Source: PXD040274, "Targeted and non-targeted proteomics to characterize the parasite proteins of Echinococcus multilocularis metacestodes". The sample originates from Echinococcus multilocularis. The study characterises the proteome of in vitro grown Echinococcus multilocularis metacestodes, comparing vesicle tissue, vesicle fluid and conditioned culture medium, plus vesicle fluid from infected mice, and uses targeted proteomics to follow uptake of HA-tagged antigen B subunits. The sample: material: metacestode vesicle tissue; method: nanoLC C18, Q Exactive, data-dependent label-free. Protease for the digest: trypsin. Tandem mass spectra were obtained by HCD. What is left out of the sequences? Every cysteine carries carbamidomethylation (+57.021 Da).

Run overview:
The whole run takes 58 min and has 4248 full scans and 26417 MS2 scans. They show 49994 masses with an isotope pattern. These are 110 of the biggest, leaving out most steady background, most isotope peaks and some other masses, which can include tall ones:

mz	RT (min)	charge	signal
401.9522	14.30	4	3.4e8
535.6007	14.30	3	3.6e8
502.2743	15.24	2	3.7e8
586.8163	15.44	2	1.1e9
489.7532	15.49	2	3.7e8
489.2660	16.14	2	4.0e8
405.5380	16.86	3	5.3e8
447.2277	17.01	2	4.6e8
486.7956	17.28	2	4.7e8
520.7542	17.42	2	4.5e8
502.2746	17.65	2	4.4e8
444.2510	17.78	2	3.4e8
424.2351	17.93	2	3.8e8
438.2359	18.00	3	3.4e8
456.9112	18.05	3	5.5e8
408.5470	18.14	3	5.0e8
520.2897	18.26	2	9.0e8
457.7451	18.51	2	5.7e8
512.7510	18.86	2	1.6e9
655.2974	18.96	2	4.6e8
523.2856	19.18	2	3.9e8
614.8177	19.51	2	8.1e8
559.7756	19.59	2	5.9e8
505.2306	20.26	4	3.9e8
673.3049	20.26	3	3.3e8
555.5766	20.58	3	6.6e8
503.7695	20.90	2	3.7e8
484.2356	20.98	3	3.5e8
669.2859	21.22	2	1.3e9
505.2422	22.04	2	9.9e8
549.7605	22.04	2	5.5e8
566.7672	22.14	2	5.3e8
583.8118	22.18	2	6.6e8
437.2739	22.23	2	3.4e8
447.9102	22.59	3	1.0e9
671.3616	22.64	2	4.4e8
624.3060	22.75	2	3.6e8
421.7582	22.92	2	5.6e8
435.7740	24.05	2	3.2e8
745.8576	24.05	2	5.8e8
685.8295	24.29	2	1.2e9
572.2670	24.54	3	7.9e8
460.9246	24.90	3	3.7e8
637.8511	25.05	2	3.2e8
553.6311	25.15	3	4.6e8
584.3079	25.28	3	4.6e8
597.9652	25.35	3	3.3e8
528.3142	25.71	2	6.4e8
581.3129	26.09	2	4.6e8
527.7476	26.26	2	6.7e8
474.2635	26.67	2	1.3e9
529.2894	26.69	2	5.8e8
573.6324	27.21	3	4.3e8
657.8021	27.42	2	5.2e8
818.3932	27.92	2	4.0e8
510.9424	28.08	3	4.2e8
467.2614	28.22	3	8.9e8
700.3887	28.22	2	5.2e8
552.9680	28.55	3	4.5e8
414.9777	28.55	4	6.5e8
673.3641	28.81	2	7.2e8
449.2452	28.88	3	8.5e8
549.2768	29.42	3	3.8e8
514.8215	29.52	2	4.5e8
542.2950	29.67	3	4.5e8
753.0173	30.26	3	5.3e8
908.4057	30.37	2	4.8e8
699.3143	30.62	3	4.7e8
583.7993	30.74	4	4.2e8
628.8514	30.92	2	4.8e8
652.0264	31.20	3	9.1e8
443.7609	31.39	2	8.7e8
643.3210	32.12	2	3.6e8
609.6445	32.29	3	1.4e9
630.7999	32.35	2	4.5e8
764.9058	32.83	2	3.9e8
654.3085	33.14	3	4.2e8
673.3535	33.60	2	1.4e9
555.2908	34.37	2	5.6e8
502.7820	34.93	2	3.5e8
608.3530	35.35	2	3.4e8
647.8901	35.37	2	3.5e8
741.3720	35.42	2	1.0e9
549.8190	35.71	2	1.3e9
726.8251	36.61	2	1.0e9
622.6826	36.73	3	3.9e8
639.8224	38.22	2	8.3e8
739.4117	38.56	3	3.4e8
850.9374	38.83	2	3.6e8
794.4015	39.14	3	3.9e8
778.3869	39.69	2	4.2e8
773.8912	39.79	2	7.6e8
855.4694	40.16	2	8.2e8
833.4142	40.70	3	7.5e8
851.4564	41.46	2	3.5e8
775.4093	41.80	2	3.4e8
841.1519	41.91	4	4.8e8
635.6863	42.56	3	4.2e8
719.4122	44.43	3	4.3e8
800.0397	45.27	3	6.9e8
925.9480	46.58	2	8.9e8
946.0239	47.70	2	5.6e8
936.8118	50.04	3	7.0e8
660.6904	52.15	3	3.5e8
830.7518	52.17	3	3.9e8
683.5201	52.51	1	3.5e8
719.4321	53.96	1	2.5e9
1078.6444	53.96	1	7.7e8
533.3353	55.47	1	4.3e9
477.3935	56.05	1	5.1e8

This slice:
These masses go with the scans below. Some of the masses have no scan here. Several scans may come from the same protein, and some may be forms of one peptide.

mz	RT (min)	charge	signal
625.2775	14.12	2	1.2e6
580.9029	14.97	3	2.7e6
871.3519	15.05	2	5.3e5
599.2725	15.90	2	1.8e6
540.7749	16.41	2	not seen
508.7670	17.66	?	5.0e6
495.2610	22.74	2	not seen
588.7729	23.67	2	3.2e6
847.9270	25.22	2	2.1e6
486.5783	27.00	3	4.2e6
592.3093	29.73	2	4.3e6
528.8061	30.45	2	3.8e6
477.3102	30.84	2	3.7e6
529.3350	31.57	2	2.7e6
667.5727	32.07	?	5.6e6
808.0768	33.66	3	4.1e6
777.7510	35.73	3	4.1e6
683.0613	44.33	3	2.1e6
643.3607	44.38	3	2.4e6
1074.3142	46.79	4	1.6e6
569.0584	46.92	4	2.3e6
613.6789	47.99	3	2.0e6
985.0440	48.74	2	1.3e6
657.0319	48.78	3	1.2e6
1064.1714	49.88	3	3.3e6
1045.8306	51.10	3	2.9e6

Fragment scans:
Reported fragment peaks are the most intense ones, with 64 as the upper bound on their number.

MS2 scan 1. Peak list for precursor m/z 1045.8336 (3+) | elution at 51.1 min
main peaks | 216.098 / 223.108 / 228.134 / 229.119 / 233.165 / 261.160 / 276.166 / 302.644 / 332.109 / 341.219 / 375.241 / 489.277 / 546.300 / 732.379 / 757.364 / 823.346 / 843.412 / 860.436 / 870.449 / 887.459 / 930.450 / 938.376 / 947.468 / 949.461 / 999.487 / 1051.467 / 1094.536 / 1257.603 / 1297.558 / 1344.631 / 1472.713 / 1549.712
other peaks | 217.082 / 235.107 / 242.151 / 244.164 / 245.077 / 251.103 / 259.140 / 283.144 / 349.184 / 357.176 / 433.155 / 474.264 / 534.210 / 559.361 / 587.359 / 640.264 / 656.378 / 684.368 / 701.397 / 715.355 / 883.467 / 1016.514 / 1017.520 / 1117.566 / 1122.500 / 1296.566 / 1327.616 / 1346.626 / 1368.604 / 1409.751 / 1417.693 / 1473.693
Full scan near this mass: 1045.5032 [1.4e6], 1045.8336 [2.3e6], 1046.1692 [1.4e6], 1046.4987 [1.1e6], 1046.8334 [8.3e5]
Matched peaks: [(276.166, "y2"), (489.277, "y4"), (546.300, "y5"), (732.379, "y6"), (860.436, "y7"), (947.468, "y8"), (1094.536, "y9"), (1257.603, "y10"), (1344.631, "y11"), (261.160, "b2"), (587.359, "b6"), (701.397, "b7"), (1016.514, "b9"), (1117.566, "b10"), (1549.712, "b14"), (259.140, "y2-NH3"), (715.355, "y6-NH3"), (843.412, "y7-NH3"), (930.450, "y8-NH3"), (1327.616, "y11-NH3"), (1051.467, "y18-NH3++"), (684.368, "b7-NH3"), (870.449, "b8-NH3"), (999.487, "b9-NH3"), (233.165, "a2"), (559.361, "a6"), (216.098, "internal QS"), (217.082, "internal SE"), (223.108, "internal SY-CO"), (228.134, "internal LN"), (229.119, "internal DL"), (235.107, "internal FS"), (242.151, "internal LQ"), (245.077, "internal ED"), (251.103, "internal SY"), (332.109, "internal SED"), (357.176, "internal DLQ"), (433.155, "internal TSED"), (1017.520, "b9 13C")]
Proposed sequence: LFVGGLNWETTSEDLQSYFSQWGNVTR selected as M+1 (0.99)
Protein: Heterolocus tagous nuclear ribonucleoprotein (EmuJ_001150100, A0A068YNJ6)

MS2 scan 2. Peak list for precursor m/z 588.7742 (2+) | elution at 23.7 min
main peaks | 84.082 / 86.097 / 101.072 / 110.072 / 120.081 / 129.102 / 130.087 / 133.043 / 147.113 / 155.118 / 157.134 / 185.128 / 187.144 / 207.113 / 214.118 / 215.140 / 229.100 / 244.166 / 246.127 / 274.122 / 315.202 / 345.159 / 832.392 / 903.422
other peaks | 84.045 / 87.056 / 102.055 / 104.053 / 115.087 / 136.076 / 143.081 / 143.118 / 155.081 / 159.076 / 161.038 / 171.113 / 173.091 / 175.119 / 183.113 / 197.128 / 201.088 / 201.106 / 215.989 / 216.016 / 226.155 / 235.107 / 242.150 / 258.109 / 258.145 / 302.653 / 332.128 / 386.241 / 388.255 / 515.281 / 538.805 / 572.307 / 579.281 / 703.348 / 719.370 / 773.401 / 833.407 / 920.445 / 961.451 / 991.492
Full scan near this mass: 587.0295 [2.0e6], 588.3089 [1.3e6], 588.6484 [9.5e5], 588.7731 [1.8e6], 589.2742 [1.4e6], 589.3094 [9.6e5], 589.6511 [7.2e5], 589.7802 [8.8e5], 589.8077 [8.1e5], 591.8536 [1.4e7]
Matched peaks: [(147.113, "y1"), (244.166, "y2"), (315.202, "y3"), (386.241, "y4"), (572.307, "y6"), (703.348, "y7"), (832.392, "y8"), (903.422, "y9"), (274.122, "b2"), (345.159, "b3"), (129.102, "y1-H2O"), (130.087, "y1-NH3"), (226.155, "y2-H2O"), (133.043, "a1"), (246.127, "a2"), (115.087, "internal AA-CO"), (143.081, "internal AA"), (157.134, "internal LA-CO"), (173.091, "internal AE-CO"), (185.128, "internal LA"), (201.088, "internal AE"), (258.109, "internal ADA"), (332.128, "internal AEM"), (84.045, "imm. E-H2O"), (84.082, "imm. K-NH3"), (86.097, "imm. L/I"), (102.055, "imm. E"), (104.053, "imm. M")]
Proposed sequence: CLAEMADAAPK (0.99)
Protein: Importin 5 (EmuJ_000063800, A0A087VXA0)

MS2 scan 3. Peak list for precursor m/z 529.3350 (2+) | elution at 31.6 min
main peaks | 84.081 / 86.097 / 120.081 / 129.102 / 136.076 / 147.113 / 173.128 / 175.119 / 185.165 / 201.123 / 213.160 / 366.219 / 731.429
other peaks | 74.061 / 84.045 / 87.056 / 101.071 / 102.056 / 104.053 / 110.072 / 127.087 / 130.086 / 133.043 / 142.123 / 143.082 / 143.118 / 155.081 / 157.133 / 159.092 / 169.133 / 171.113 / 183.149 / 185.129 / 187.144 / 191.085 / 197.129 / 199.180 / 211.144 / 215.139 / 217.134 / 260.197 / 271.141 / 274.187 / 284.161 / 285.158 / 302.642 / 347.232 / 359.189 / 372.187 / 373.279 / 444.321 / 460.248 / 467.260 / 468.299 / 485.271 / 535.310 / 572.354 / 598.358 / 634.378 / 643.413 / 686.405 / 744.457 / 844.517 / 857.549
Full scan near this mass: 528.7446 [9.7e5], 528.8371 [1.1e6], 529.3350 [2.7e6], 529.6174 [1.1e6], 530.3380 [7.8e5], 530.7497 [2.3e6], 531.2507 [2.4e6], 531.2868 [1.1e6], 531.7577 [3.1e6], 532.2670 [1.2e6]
Matched peaks: [(147.113, "y1"), (260.197, "y2"), (373.279, "y3"), (444.321, "y4"), (643.413, "y6"), (744.457, "y7"), (857.549, "y8"), (201.123, "b2"), (129.102, "y1-H2O"), (130.086, "y1-NH3"), (173.128, "a2"), (271.141, "internal AQA"), (372.187, "internal TAQA"), (74.061, "imm. T"), (84.045, "imm. Q-NH3"), (84.081, "imm. K-NH3"), (86.097, "imm. L/I"), (101.071, "imm. Q")]
Proposed sequence: SILTAQAIIK (0.99)
Protein: Pre-mRNA-processing factor 6 (A0A068Y8Y0)

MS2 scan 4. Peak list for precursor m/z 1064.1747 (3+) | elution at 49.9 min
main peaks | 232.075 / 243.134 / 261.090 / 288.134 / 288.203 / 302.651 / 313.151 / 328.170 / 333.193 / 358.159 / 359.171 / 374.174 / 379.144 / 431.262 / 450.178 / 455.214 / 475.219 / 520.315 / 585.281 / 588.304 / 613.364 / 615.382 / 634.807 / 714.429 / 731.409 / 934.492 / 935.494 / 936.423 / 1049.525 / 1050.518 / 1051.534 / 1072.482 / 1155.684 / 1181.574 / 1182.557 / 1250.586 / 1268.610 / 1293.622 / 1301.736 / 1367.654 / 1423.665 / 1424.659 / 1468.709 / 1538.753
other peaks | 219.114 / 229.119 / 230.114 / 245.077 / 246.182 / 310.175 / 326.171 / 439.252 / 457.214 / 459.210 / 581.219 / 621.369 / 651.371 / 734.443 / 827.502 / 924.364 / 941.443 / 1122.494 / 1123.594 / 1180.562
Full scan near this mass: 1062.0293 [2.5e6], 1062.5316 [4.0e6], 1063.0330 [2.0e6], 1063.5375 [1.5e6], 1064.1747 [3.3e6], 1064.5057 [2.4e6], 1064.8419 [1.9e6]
Matched peaks: [(333.193, "y2"), (585.281, "y4"), (941.443, "y7"), (1072.482, "y8"), (1268.610, "y10"), (634.807, "y10++"), (1367.654, "y11"), (1468.709, "y12"), (219.114, "b2"), (379.144, "b3"), (450.178, "b4"), (581.219, "b5"), (924.364, "b9"), (1250.586, "y10-H2O"), (328.170, "internal PVM"), (358.159, "internal LDE"), (459.210, "internal DEIT")]
Proposed sequence: FACAMGSQAVLDEITQTVPVMLQDHDWK (0.90)
Protein: Importin 5 (EmuJ_000063800, A0A087VXA0)

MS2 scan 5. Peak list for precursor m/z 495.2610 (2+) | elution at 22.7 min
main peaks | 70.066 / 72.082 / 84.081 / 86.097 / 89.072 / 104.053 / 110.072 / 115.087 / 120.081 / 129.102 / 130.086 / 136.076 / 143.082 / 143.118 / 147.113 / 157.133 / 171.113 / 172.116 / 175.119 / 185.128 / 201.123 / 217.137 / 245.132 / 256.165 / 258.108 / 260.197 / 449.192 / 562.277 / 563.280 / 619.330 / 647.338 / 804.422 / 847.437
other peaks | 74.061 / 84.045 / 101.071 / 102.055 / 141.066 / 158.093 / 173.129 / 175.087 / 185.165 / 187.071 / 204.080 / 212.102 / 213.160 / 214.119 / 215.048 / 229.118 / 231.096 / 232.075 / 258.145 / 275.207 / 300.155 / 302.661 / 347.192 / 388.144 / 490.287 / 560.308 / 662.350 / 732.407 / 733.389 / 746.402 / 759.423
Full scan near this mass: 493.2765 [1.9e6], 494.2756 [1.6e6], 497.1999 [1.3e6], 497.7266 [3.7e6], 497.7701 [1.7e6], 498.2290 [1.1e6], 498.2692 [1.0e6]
Matched peaks: [(147.113, "y1"), (260.197, "y2"), (490.287, "y4"), (619.330, "y5"), (732.407, "y6"), (847.437, "y7"), (143.082, "b2"), (258.108, "b3"), (129.102, "y1-H2O"), (130.086, "y1-NH3"), (115.087, "a2"), (300.155, "internal ADL"), (74.061, "imm. T"), (84.045, "imm. E-H2O"), (84.081, "imm. K-NH3"), (86.097, "imm. L/I"), (102.055, "imm. E")]
Proposed sequence: AADLETELK (0.99)
Protein: Pre-mRNA-processing factor 6 (A0A068Y8Y0)

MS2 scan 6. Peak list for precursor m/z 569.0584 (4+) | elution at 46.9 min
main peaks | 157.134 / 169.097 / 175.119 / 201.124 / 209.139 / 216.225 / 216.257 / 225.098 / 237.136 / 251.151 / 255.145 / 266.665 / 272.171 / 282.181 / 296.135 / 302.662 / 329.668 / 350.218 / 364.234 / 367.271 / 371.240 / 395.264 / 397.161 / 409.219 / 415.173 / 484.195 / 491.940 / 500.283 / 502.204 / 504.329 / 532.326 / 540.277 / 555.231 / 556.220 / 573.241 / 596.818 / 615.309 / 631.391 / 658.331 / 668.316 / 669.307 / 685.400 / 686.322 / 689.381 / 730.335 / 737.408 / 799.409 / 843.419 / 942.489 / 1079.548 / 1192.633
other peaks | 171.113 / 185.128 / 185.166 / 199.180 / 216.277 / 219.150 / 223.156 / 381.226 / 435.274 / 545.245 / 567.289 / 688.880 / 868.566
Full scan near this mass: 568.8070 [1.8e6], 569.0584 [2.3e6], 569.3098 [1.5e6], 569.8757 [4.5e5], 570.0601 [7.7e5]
Matched peaks: [(175.119, "y1"), (272.171, "y2"), (371.240, "y3"), (500.283, "y4"), (615.309, "y5"), (730.335, "y6"), (843.419, "y7"), (942.489, "y8"), (1079.548, "y9"), (540.277, "y9++"), (1192.633, "y10"), (596.818, "y10++"), (688.880, "y12++"), (737.408, "y13++"), (491.940, "y13+++"), (415.173, "b3"), (502.204, "b4"), (573.241, "b5"), (686.322, "b6"), (799.409, "b7"), (255.145, "y2-NH3"), (397.161, "b3-H2O"), (484.195, "b4-H2O"), (555.231, "b5-H2O"), (556.220, "b5-NH3"), (668.316, "b6-H2O"), (545.245, "a5"), (658.331, "a6"), (157.134, "internal AI-CO"), (169.097, "internal PA"), (185.128, "internal AI"), (209.139, "internal HV-CO"), (223.156, "internal LH-CO"), (225.098, "internal HS"), (237.136, "internal HV"), (251.151, "internal LH"), (282.181, "internal IPA"), (296.135, "internal HSA"), (350.218, "internal LHV"), (364.234, "internal ILH"), (395.264, "internal AIIP"), (409.219, "internal HSAI"), (435.274, "internal AILH"), (532.326, "internal PAILH"), (631.391, "internal PAILHV"), (689.381, "y12++ 13C")]
Proposed sequence: NYHSAIIPAILHVLDDEVPR selected as M+1 (0.99)
Protein: Importin 5 (EmuJ_000063800, A0A087VXA0)

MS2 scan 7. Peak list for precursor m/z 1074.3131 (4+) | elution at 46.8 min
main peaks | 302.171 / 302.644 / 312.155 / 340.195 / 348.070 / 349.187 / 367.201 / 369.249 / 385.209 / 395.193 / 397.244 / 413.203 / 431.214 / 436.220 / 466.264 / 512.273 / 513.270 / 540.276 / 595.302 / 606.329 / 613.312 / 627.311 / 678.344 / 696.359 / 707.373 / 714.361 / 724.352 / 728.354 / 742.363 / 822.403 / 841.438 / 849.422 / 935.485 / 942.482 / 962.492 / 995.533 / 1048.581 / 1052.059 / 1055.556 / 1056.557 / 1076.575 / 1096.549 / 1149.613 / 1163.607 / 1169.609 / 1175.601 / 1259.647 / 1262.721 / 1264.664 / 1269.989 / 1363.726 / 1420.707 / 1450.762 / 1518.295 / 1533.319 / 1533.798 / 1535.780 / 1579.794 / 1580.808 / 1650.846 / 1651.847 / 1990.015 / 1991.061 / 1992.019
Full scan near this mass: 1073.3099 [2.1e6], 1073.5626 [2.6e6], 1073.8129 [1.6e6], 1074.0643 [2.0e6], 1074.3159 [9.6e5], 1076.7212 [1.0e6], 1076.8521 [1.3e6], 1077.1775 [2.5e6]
Matched peaks: none
Proposed sequence: unidentified

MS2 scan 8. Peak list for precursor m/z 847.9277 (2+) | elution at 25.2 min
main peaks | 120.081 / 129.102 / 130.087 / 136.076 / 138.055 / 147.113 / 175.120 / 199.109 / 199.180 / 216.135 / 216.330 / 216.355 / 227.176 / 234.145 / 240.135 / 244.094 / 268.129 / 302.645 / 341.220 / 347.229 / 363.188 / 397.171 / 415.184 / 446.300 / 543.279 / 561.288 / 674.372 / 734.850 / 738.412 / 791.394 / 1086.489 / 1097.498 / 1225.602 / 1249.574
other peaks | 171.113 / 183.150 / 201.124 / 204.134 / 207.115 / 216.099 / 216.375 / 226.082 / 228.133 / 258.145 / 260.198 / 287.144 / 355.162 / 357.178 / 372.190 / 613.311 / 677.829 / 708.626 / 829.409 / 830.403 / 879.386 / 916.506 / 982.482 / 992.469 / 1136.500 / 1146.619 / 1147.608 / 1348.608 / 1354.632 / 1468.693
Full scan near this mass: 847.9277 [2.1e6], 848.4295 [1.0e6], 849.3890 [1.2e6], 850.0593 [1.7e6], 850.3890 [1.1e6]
Matched peaks: [(147.113, "y1"), (234.145, "y2"), (347.229, "y3"), (446.300, "y4"), (738.412, "y6"), (982.482, "y8"), (1097.498, "y9"), (1225.602, "y10"), (613.311, "y10++"), (1354.632, "y11"), (677.829, "y11++"), (1468.693, "y12"), (734.850, "y12++"), (791.394, "y13++"), (227.176, "b2"), (341.220, "b3"), (1086.489, "b9"), (1249.574, "b10"), (1348.608, "b11"), (129.102, "y1-H2O"), (130.087, "y1-NH3"), (216.135, "y2-H2O"), (199.180, "a2"), (201.124, "internal LS"), (216.099, "internal NE-CO"), (226.082, "internal NE-H2O"), (240.135, "internal EK-H2O"), (244.094, "internal NE"), (258.145, "internal EK"), (357.178, "internal LNE"), (372.190, "internal NEK"), (136.076, "imm. Y")]
Proposed sequence: ILNEKDEDEYVLSK (0.99)
Protein: Importin 5 (EmuJ_000063800, A0A087VXA0)

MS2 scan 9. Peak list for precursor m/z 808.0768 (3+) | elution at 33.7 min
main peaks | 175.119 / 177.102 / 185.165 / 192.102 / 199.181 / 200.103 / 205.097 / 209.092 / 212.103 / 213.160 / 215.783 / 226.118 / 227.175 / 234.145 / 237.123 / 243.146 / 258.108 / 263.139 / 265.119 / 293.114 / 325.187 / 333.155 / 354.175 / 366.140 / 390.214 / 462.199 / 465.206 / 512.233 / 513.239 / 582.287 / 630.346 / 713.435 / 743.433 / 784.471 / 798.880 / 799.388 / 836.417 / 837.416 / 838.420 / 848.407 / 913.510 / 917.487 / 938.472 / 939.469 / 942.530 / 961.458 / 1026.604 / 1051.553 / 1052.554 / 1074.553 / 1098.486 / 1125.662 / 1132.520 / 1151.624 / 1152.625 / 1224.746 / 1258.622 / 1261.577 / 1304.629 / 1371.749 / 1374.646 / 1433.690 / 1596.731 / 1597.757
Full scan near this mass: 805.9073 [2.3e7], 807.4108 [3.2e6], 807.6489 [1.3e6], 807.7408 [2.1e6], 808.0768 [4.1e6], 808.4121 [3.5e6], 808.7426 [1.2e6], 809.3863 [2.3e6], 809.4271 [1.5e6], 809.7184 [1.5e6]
Matched peaks: [(630.346, "y5"), (743.433, "y6"), (942.530, "y8"), (1304.629, "y11"), (1433.690, "y12"), (1596.731, "y13"), (798.880, "y13++"), (848.407, "y14++"), (227.175, "b2"), (199.181, "a2"), (799.388, "y13++ 13C")]
Proposed sequence: LIQANSVVYEACMAQLPEKEK selected as M+1 (0.90)
Protein: Importin 5 (EmuJ_000063800, A0A087VXA0)

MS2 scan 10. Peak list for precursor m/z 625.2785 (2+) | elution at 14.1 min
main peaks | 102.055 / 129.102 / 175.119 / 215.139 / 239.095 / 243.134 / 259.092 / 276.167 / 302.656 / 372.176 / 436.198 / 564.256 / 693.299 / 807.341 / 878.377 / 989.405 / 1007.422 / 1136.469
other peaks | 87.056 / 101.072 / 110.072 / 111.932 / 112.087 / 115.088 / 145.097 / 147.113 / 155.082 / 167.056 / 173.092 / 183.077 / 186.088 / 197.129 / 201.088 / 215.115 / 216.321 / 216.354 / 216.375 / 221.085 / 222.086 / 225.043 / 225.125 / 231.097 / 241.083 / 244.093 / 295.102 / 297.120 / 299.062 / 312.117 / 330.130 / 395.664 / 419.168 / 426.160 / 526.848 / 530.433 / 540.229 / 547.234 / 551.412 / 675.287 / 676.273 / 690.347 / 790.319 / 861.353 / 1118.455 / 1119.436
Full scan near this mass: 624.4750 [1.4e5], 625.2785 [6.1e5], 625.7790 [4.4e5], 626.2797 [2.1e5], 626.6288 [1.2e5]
Matched peaks: [(175.119, "y1"), (276.167, "y2"), (436.198, "y3"), (564.256, "y4"), (693.299, "y5"), (807.341, "y6"), (878.377, "y7"), (1007.422, "y8"), (1136.469, "y9"), (243.134, "b2"), (372.176, "b3"), (419.168, "y3-NH3"), (547.234, "y4-NH3"), (675.287, "y5-H2O"), (676.273, "y5-NH3"), (790.319, "y6-NH3"), (395.664, "y6-NH3++"), (861.353, "y7-NH3"), (989.405, "y8-H2O"), (1118.455, "y9-H2O"), (1119.436, "y9-NH3"), (225.125, "b2-H2O"), (540.229, "b5-NH3"), (215.139, "a2"), (173.092, "internal EA-CO"), (183.077, "internal EA-H2O"), (186.088, "internal AN"), (201.088, "internal EA"), (231.097, "internal EE-CO"), (241.083, "internal EE-H2O"), (244.093, "internal NE"), (259.092, "internal EE"), (312.117, "internal EEA-H2O"), (330.130, "internal EEA"), (87.056, "imm. N"), (101.072, "imm. Q"), (102.055, "imm. E"), (112.087, "imm. R-NH3")]
Proposed sequence: LEEANEQCTR (0.99)
Protein: Pre-mRNA-processing factor 6 (A0A068Y8Y0)

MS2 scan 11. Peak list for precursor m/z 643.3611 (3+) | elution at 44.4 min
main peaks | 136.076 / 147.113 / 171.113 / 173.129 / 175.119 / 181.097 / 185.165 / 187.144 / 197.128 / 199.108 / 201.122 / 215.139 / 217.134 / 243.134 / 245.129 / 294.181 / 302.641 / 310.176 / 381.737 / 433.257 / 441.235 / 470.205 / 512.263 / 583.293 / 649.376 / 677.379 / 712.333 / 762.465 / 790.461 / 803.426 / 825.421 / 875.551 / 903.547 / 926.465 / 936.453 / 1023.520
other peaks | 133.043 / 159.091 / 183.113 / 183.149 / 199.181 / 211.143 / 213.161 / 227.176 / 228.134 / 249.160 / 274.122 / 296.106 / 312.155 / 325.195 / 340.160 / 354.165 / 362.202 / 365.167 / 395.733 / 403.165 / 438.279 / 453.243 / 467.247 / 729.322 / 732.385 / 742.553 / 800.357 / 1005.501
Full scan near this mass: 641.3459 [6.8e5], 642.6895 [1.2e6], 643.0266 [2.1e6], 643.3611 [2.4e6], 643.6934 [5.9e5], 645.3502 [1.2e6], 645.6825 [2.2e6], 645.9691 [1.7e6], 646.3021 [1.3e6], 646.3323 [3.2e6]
Matched peaks: [(147.113, "y1"), (310.176, "y2"), (470.205, "y3"), (583.293, "y4"), (712.333, "y5"), (825.421, "y6"), (926.465, "y7"), (1023.520, "y8"), (512.263, "y8++"), (433.257, "b3"), (217.134, "b3++"), (677.379, "b5"), (790.461, "b6"), (395.733, "b6++"), (903.547, "b7"), (1005.501, "y8-H2O"), (249.160, "a2"), (762.465, "a6"), (875.551, "a7"), (171.113, "internal PT-CO"), (181.097, "internal PT-H2O"), (183.149, "internal LP-CO"), (187.144, "internal TL-CO"), (197.128, "internal TL-H2O"), (199.108, "internal PT"), (199.181, "internal LL-CO"), (211.143, "internal LP"), (215.139, "internal TL"), (227.176, "internal LL"), (243.134, "internal LE"), (245.129, "internal PF"), (274.122, "internal LC"), (403.165, "internal ELC"), (441.235, "internal PTLE"), (133.043, "imm. C(cam)"), (136.076, "imm. Y")]
Proposed sequence: YLRPFLLPTLELCYK selected as M+2 (0.99)
Protein: Importin 5 (EmuJ_000063800, A0A087VXA0)

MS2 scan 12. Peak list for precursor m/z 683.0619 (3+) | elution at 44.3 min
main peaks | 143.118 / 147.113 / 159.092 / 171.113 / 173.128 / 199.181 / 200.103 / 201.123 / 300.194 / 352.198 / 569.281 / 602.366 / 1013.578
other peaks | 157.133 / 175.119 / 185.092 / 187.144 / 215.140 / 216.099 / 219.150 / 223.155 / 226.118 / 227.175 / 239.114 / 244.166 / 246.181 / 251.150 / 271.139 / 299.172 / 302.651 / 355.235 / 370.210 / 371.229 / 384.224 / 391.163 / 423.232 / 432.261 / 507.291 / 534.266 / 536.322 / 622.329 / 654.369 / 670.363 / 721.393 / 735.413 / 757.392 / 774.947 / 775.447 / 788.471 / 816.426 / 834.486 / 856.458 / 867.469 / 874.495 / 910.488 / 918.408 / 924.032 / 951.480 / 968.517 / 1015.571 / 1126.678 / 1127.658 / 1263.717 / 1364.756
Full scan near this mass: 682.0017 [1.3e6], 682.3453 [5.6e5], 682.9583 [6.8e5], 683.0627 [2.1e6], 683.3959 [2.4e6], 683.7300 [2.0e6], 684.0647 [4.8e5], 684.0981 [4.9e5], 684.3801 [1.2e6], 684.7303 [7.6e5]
Matched peaks: [(147.113, "y1"), (246.181, "y2"), (432.261, "y3"), (602.366, "y5"), (788.471, "y7"), (1013.578, "y9"), (507.291, "y9++"), (1263.717, "y11"), (1364.756, "y12"), (774.947, "y14++"), (874.495, "y16++"), (924.032, "y17++"), (201.123, "b2"), (300.194, "b3"), (371.229, "b4"), (173.128, "a2"), (143.118, "internal VA-CO"), (171.113, "internal VA"), (187.144, "internal IT-CO"), (200.103, "internal AQ"), (215.140, "internal IT"), (216.099, "internal QS"), (223.155, "internal HL-CO"), (226.118, "internal PQ"), (239.114, "internal TH"), (251.150, "internal HL"), (271.139, "internal AQA"), (299.172, "internal VAQ"), (352.198, "internal ITH"), (370.210, "internal VAQA"), (384.224, "internal AQAI"), (423.232, "internal AITH"), (159.092, "imm. W"), (775.447, "y14++ 13C")]
Proposed sequence: SIVAQAITHLPQSVGLWVK (0.99)
Protein: Pre-mRNA-processing factor 6 (A0A068Y8Y0)

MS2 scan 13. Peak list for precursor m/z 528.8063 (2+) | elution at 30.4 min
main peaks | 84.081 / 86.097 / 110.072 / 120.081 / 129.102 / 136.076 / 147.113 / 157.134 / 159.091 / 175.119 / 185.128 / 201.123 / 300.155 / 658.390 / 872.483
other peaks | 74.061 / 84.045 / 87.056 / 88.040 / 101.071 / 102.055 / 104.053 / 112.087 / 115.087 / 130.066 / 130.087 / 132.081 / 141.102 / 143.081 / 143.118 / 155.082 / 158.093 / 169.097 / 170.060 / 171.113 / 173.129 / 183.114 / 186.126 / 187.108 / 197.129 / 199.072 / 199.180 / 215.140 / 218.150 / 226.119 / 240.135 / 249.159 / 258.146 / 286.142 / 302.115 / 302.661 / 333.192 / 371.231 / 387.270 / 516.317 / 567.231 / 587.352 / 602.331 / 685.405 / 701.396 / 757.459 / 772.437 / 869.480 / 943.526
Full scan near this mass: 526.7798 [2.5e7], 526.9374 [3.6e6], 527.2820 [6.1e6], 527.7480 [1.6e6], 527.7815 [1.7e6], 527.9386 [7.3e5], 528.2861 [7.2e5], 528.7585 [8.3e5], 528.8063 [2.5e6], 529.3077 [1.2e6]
Matched peaks: [(175.119, "y1"), (387.270, "y3"), (516.317, "y4"), (587.352, "y5"), (658.390, "y6"), (757.459, "y7"), (872.483, "y8"), (943.526, "y9"), (185.128, "b2"), (300.155, "b3"), (158.093, "y1-NH3"), (157.134, "a2"), (115.087, "internal AA-CO"), (143.081, "internal AA"), (143.118, "internal VA-CO"), (171.113, "internal VA"), (286.142, "internal ADV"), (84.045, "imm. E-H2O"), (86.097, "imm. L/I"), (88.040, "imm. D"), (102.055, "imm. E"), (112.087, "imm. R-NH3")]
Proposed sequence: IADVAAELVR (0.99)
Protein: Importin 5 (EmuJ_000063800, A0A087VXA0)

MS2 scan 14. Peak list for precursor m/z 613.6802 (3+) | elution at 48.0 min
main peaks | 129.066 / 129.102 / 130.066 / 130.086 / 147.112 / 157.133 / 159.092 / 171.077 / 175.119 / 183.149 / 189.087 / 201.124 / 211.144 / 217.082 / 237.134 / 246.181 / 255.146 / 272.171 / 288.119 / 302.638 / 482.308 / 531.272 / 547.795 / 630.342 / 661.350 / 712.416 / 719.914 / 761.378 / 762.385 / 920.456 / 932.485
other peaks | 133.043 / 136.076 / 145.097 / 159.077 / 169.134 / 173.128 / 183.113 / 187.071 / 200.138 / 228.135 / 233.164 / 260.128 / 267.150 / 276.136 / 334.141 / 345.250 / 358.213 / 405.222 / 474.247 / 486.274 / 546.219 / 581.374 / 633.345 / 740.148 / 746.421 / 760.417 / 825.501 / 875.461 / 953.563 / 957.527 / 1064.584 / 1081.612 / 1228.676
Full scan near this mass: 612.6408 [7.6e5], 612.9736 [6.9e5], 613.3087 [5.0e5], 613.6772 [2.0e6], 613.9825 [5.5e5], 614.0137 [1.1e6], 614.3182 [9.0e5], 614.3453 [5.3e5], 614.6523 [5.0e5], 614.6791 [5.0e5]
Matched peaks: [(147.112, "y1"), (246.181, "y2"), (345.250, "y3"), (173.128, "y3++"), (482.308, "y4"), (581.374, "y5"), (712.416, "y6"), (825.501, "y7"), (953.563, "y8"), (1081.612, "y9"), (1228.676, "y10"), (719.914, "y12++"), (217.082, "b2"), (288.119, "b3"), (129.102, "y1-H2O"), (130.086, "y1-NH3"), (1064.584, "y9-NH3"), (189.087, "a2"), (260.128, "a3"), (358.213, "internal PLF"), (486.274, "internal PLFQ")]
Proposed sequence: TDALPLFQQLMVHVVK (0.99)
Protein: Importin 5 (EmuJ_000063800, A0A087VXA0)
Probably co-isolated: EAFTDIDVALMVGAMPR (3+), giving y1 175.119, y2 272.171, y4 474.247, y5 531.272, y6 630.342, y7 761.378

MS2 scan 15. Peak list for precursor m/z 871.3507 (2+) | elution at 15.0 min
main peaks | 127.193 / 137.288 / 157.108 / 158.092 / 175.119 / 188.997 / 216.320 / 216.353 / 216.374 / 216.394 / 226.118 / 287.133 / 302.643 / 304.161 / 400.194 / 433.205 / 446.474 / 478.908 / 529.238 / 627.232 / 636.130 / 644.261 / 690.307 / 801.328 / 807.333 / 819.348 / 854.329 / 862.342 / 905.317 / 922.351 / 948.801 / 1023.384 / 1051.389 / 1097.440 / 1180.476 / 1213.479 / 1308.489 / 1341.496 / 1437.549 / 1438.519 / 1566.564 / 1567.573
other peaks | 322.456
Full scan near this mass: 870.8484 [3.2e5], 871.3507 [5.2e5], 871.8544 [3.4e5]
Matched peaks: [(175.119, "y1"), (304.161, "y2"), (433.205, "y3"), (690.307, "y5"), (819.348, "y6"), (1097.440, "y8"), (1341.496, "y10"), (400.194, "b3"), (529.238, "b4"), (644.261, "b5"), (807.333, "b6"), (922.351, "b7"), (1051.389, "b8"), (1308.489, "b10"), (1437.549, "b11"), (1566.564, "b12"), (157.108, "y1-H2O"), (158.092, "y1-NH3"), (287.133, "y2-NH3"), (801.328, "y6-H2O"), (1438.519, "y11-H2O"), (1567.573, "y12-NH3"), (627.232, "b5-NH3"), (905.317, "b7-NH3"), (862.342, "parent-NH3++")]
Proposed sequence: RQDEDYDEQEEER selected as M+1 (0.99)
Protein: Importin 5 (EmuJ_000063800, A0A087VXA0)

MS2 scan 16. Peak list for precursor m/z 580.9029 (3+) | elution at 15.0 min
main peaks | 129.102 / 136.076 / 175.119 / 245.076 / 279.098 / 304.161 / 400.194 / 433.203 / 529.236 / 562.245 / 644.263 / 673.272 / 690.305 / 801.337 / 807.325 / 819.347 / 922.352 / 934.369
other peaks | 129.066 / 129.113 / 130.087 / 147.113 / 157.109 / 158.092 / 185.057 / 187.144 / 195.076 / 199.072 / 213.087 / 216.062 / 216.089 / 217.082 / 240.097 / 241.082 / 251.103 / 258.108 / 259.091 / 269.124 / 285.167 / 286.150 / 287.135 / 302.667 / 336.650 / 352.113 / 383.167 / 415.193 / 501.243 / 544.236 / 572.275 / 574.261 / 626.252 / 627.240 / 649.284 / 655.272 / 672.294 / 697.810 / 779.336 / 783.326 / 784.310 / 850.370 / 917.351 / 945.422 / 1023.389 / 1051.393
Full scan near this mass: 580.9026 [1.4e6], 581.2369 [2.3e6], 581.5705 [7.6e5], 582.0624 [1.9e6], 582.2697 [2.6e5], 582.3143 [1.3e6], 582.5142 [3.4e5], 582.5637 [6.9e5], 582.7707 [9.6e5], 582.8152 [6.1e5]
Matched peaks: [(175.119, "y1"), (304.161, "y2"), (433.203, "y3"), (562.245, "y4"), (690.305, "y5"), (819.347, "y6"), (934.369, "y7"), (285.167, "b2"), (400.194, "b3"), (529.236, "b4"), (644.263, "b5"), (807.325, "b6"), (922.352, "b7"), (1051.393, "b8"), (157.109, "y1-H2O"), (158.092, "y1-NH3"), (286.150, "y2-H2O"), (287.135, "y2-NH3"), (415.193, "y3-H2O"), (544.236, "y4-H2O"), (672.294, "y5-H2O"), (673.272, "y5-NH3"), (336.650, "y5-H2O++"), (801.337, "y6-H2O"), (917.351, "y7-NH3"), (383.167, "b3-NH3"), (626.252, "b5-H2O"), (627.240, "b5-NH3"), (129.113, "a1"), (501.243, "a4"), (779.336, "a6"), (217.082, "internal DE-CO"), (240.097, "internal EQ-H2O"), (241.082, "internal EE-H2O"), (245.076, "internal DE"), (251.103, "internal DY-CO"), (258.108, "internal EQ"), (259.091, "internal EE"), (279.098, "internal DY"), (136.076, "imm. Y")]
Proposed sequence: RQDEDYDEQEEER (0.99)
Protein: Importin 5 (EmuJ_000063800, A0A087VXA0)

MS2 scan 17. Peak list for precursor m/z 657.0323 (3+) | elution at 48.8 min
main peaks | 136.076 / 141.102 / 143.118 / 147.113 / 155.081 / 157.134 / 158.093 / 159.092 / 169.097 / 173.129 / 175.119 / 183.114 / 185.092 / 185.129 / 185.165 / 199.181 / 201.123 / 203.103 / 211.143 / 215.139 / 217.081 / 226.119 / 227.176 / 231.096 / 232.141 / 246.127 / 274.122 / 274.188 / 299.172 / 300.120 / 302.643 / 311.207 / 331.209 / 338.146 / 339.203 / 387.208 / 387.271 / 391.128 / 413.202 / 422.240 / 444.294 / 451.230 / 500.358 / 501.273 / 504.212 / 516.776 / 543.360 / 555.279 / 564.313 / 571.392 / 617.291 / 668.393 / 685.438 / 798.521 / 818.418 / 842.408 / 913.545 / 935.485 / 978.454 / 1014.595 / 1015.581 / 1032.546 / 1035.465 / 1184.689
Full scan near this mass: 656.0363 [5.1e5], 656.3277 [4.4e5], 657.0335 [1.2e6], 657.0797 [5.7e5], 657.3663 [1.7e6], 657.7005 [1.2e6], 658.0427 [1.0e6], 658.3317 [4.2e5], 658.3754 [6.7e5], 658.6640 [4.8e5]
Matched peaks: [(175.119, "y1"), (274.188, "y2"), (387.271, "y3"), (500.358, "y4"), (571.392, "y5"), (685.438, "y6"), (798.521, "y7"), (913.545, "y8"), (1014.595, "y9"), (1184.689, "y11"), (231.096, "b2"), (391.128, "b3"), (504.212, "b4"), (617.291, "b5"), (842.408, "b8"), (158.093, "y1-NH3"), (668.393, "y13-NH3++"), (203.103, "a2"), (141.102, "internal PA-CO"), (157.134, "internal AL-CO"), (169.097, "internal PA"), (185.129, "internal AL"), (199.181, "internal LI-CO"), (211.143, "internal IP"), (215.139, "internal LT"), (217.081, "internal TD"), (226.119, "internal PAG"), (227.176, "internal LI"), (246.127, "internal CL-CO"), (274.122, "internal CL"), (299.172, "internal LNA"), (339.203, "internal IPAG"), (387.208, "internal CLI"), (555.279, "internal PAGLTD")]
Proposed sequence: TECLIPAGLTDLNALIVR (0.99)
Protein: Importin 5 (EmuJ_000063800, A0A087VXA0)

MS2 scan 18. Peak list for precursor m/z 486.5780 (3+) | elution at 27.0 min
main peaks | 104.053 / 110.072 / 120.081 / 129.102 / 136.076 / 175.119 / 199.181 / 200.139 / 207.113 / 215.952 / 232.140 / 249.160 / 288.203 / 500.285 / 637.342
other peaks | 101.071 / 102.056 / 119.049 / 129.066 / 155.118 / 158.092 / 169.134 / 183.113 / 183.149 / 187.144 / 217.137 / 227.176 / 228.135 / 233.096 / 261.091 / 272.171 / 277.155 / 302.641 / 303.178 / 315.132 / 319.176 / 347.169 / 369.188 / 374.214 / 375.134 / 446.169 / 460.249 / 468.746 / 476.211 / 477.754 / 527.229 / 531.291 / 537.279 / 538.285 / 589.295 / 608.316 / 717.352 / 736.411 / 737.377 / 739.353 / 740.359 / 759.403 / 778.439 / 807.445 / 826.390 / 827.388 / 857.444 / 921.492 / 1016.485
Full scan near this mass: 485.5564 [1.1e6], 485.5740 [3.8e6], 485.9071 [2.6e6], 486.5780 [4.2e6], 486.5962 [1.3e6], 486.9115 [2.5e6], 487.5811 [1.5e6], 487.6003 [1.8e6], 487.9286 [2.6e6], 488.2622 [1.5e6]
Matched peaks: [(175.119, "y1"), (288.203, "y2"), (500.285, "y4"), (637.342, "y5"), (319.176, "y5++"), (736.411, "y6"), (807.445, "y7"), (921.492, "y8"), (277.155, "b2"), (158.092, "y1-NH3"), (249.160, "a2"), (233.096, "internal ME-CO"), (261.091, "internal ME"), (315.132, "internal ENA"), (375.134, "internal MEN"), (446.169, "internal MENA"), (102.056, "imm. E"), (104.053, "imm. M"), (110.072, "imm. H"), (136.076, "imm. Y")]
Proposed sequence: YIMENAVHPDLR (0.99)
Protein: Importin 5 (EmuJ_000063800, A0A087VXA0)

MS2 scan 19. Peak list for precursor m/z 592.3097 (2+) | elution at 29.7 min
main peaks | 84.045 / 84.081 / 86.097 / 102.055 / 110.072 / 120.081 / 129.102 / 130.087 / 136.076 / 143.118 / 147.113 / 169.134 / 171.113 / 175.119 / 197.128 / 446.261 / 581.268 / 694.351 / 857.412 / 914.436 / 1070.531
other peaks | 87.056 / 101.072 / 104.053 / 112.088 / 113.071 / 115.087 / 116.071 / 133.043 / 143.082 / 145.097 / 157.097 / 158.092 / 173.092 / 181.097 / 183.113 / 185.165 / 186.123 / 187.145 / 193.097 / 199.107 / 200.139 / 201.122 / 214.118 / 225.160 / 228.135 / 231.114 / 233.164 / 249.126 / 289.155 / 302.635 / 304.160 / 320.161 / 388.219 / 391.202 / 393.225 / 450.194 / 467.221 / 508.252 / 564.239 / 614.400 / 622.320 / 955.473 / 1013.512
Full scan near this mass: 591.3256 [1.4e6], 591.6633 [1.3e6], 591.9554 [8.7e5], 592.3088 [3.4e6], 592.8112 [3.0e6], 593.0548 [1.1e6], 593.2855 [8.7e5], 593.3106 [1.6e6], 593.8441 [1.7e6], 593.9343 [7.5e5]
Matched peaks: [(175.119, "y1"), (304.160, "y2"), (467.221, "y3"), (581.268, "y4"), (694.351, "y5"), (857.412, "y6"), (914.436, "y7"), (1013.512, "y8"), (1070.531, "y9"), (171.113, "b2"), (158.092, "y1-NH3"), (450.194, "y3-NH3"), (564.239, "y4-NH3"), (143.118, "a2"), (129.102, "internal GV-CO"), (157.097, "internal GV"), (200.139, "internal LN-CO"), (214.118, "internal GVG"), (228.135, "internal LN"), (320.161, "internal VGY"), (84.045, "imm. E-H2O"), (86.097, "imm. L/I"), (87.056, "imm. N"), (102.055, "imm. E"), (112.088, "imm. R-NH3"), (136.076, "imm. Y")]
Proposed sequence: LGVGYLNYER (0.99)
Protein: Importin 5 (EmuJ_000063800, A0A087VXA0)

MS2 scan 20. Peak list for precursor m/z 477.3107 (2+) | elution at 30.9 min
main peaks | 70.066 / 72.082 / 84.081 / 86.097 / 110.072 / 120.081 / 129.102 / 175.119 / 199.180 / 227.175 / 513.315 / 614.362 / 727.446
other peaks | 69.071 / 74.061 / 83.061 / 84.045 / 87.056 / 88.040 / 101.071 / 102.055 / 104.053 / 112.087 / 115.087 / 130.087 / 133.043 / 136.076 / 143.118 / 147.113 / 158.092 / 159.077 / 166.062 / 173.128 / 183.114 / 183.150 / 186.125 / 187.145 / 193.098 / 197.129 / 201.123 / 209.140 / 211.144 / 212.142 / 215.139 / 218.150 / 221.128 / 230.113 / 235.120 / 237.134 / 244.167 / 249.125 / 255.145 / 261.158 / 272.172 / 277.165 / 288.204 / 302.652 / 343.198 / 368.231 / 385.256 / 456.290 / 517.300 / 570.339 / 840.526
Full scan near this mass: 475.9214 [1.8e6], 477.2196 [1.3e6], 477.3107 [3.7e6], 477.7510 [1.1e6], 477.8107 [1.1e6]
Matched peaks: [(175.119, "y1"), (272.172, "y2"), (385.256, "y3"), (456.290, "y4"), (513.315, "y5"), (614.362, "y6"), (727.446, "y7"), (840.526, "y8"), (227.175, "b2"), (158.092, "y1-NH3"), (255.145, "y2-NH3"), (368.231, "y3-NH3"), (199.180, "a2"), (159.077, "internal TG"), (183.150, "internal LP-CO"), (187.145, "internal IT-CO"), (197.129, "internal IT-H2O"), (211.144, "internal LP"), (215.139, "internal IT"), (230.113, "internal TGA"), (343.198, "internal ITGA"), (70.066, "imm. P"), (74.061, "imm. T"), (86.097, "imm. L/I"), (112.087, "imm. R-NH3")]
Proposed sequence: ILITGALPR (0.99)
Protein: Dendritic cell protein (EmuJ_000914900, A0A068YAH5)

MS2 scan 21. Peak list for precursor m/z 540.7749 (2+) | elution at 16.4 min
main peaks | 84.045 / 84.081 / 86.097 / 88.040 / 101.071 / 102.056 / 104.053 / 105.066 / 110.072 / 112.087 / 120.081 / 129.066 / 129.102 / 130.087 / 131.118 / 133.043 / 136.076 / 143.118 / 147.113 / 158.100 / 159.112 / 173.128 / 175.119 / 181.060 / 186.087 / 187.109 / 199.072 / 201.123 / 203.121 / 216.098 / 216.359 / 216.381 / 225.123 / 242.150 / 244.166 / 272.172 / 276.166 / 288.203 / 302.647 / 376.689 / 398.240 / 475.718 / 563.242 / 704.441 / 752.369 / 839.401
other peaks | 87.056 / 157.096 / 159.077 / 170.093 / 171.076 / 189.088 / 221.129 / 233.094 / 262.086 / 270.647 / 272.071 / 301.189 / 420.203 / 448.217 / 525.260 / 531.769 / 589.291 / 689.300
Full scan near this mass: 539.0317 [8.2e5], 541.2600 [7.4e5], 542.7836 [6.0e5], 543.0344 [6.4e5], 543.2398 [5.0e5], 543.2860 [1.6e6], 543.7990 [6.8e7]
Matched peaks: [(175.119, "y1"), (288.203, "y2"), (270.647, "y4++"), (752.369, "y6"), (376.689, "y6++"), (839.401, "y7"), (420.203, "y7++"), (242.150, "b2"), (475.718, "y8-NH3++"), (225.123, "b2-NH3"), (301.189, "a3"), (531.769, "parent-H2O++"), (84.045, "imm. Q-NH3"), (86.097, "imm. L/I"), (88.040, "imm. D"), (101.071, "imm. Q"), (110.072, "imm. H"), (112.087, "imm. R-NH3")]
Proposed sequence: LQSPDHDIR (0.99)
Protein: Importin 5 (EmuJ_000063800, A0A087VXA0)

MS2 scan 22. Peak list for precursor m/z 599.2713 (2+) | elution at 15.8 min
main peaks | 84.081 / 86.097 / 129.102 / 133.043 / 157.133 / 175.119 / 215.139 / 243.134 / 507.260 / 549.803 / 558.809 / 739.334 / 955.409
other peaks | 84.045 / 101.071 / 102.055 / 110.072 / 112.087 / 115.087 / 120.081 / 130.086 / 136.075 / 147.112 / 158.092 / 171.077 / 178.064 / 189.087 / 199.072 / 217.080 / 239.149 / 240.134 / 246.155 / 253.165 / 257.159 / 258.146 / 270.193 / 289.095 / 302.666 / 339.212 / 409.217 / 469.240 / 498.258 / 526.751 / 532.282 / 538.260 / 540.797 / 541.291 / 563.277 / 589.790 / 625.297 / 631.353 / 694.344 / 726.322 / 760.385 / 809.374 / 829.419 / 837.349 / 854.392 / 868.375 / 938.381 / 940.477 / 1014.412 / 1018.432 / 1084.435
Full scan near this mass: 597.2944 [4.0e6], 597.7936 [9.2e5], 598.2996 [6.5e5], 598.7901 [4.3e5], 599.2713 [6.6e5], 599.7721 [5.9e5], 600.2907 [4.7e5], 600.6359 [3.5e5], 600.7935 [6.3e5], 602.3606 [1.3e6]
Matched peaks: [(175.119, "y1"), (246.155, "y2"), (409.217, "y3"), (538.260, "y4"), (625.297, "y5"), (739.334, "y6"), (868.375, "y7"), (955.409, "y8"), (243.134, "b2"), (158.092, "y1-NH3"), (938.381, "y8-NH3"), (215.139, "a2"), (84.045, "imm. E-H2O"), (86.097, "imm. L/I"), (102.055, "imm. E"), (112.087, "imm. R-NH3"), (136.075, "imm. Y")]
Proposed sequence: LESENSEYAR (0.99)
Protein: Pre-mRNA-processing factor 6 (A0A068Y8Y0)

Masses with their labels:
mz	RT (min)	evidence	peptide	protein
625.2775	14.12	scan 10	LEEANEQCTR	Pre-mRNA-processing factor 6 (A0A068Y8Y0)
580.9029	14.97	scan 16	RQDEDYDEQEEER	Importin 5 (A0A087VXA0)
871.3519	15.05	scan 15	RQDEDYDEQEEER selected as M+1	Importin 5 (A0A087VXA0)
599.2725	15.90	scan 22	LESENSEYAR	Pre-mRNA-processing factor 6 (A0A068Y8Y0)
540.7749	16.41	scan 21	LQSPDHDIR	Importin 5 (A0A087VXA0)
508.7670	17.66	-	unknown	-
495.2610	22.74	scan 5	AADLETELK	Pre-mRNA-processing factor 6 (A0A068Y8Y0)
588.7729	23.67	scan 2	CLAEMADAAPK	Importin 5 (A0A087VXA0)
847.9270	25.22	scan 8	ILNEKDEDEYVLSK	Importin 5 (A0A087VXA0)
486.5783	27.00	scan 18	YIMENAVHPDLR	Importin 5 (A0A087VXA0)
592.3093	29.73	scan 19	LGVGYLNYER	Importin 5 (A0A087VXA0)
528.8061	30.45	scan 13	IADVAAELVR	Importin 5 (A0A087VXA0)
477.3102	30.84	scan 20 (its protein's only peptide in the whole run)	ILITGALPR	Dendritic cell protein (A0A068YAH5) (rests on one peptide)
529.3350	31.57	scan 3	SILTAQAIIK	Pre-mRNA-processing factor 6 (A0A068Y8Y0)
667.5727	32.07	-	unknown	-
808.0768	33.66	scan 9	LIQANSVVYEACMAQLPEKEK selected as M+1	Importin 5 (A0A087VXA0)
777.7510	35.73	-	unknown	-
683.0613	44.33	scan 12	SIVAQAITHLPQSVGLWVK	Pre-mRNA-processing factor 6 (A0A068Y8Y0)
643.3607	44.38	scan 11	YLRPFLLPTLELCYK selected as M+2	Importin 5 (A0A087VXA0)
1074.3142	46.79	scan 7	unknown	-
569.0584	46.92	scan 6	NYHSAIIPAILHVLDDEVPR selected as M+1	Importin 5 (A0A087VXA0)
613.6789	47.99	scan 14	TDALPLFQQLMVHVVK	Importin 5 (A0A087VXA0)
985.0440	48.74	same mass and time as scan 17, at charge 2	TECLIPAGLTDLNALIVR	Importin 5 (A0A087VXA0)
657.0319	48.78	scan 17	TECLIPAGLTDLNALIVR	Importin 5 (A0A087VXA0)
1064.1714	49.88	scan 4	FACAMGSQAVLDEITQTVPVMLQDHDWK	Importin 5 (A0A087VXA0)
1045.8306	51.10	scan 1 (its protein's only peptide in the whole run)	LFVGGLNWETTSEDLQSYFSQWGNVTR selected as M+1	Heterolocus tagous nuclear ribonucleoprotein (A0A068YNJ6) (rests on one peptide)

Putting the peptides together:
- Scans 2, 4, 6, 8, 9, 11, 13, 14, 15, 16, 17, 18, 19 and 21: 13 peptides of Importin 5 (EmuJ_000063800, A0A087VXA0). These scans cover residues 13-21, 104-113, 235-260, 343-370, 434-453, 536-547, 786-795, 821-847, 861-876, 990-1007 and 1109-1129 of its 1137 residues.
- Scans 3, 5, 10, 12 and 22: 5 peptides of Pre-mRNA-processing factor 6 (A0A068Y8Y0). These scans cover residues 345-372, 458-467, 503-512 and 636-645 of its 935 residues.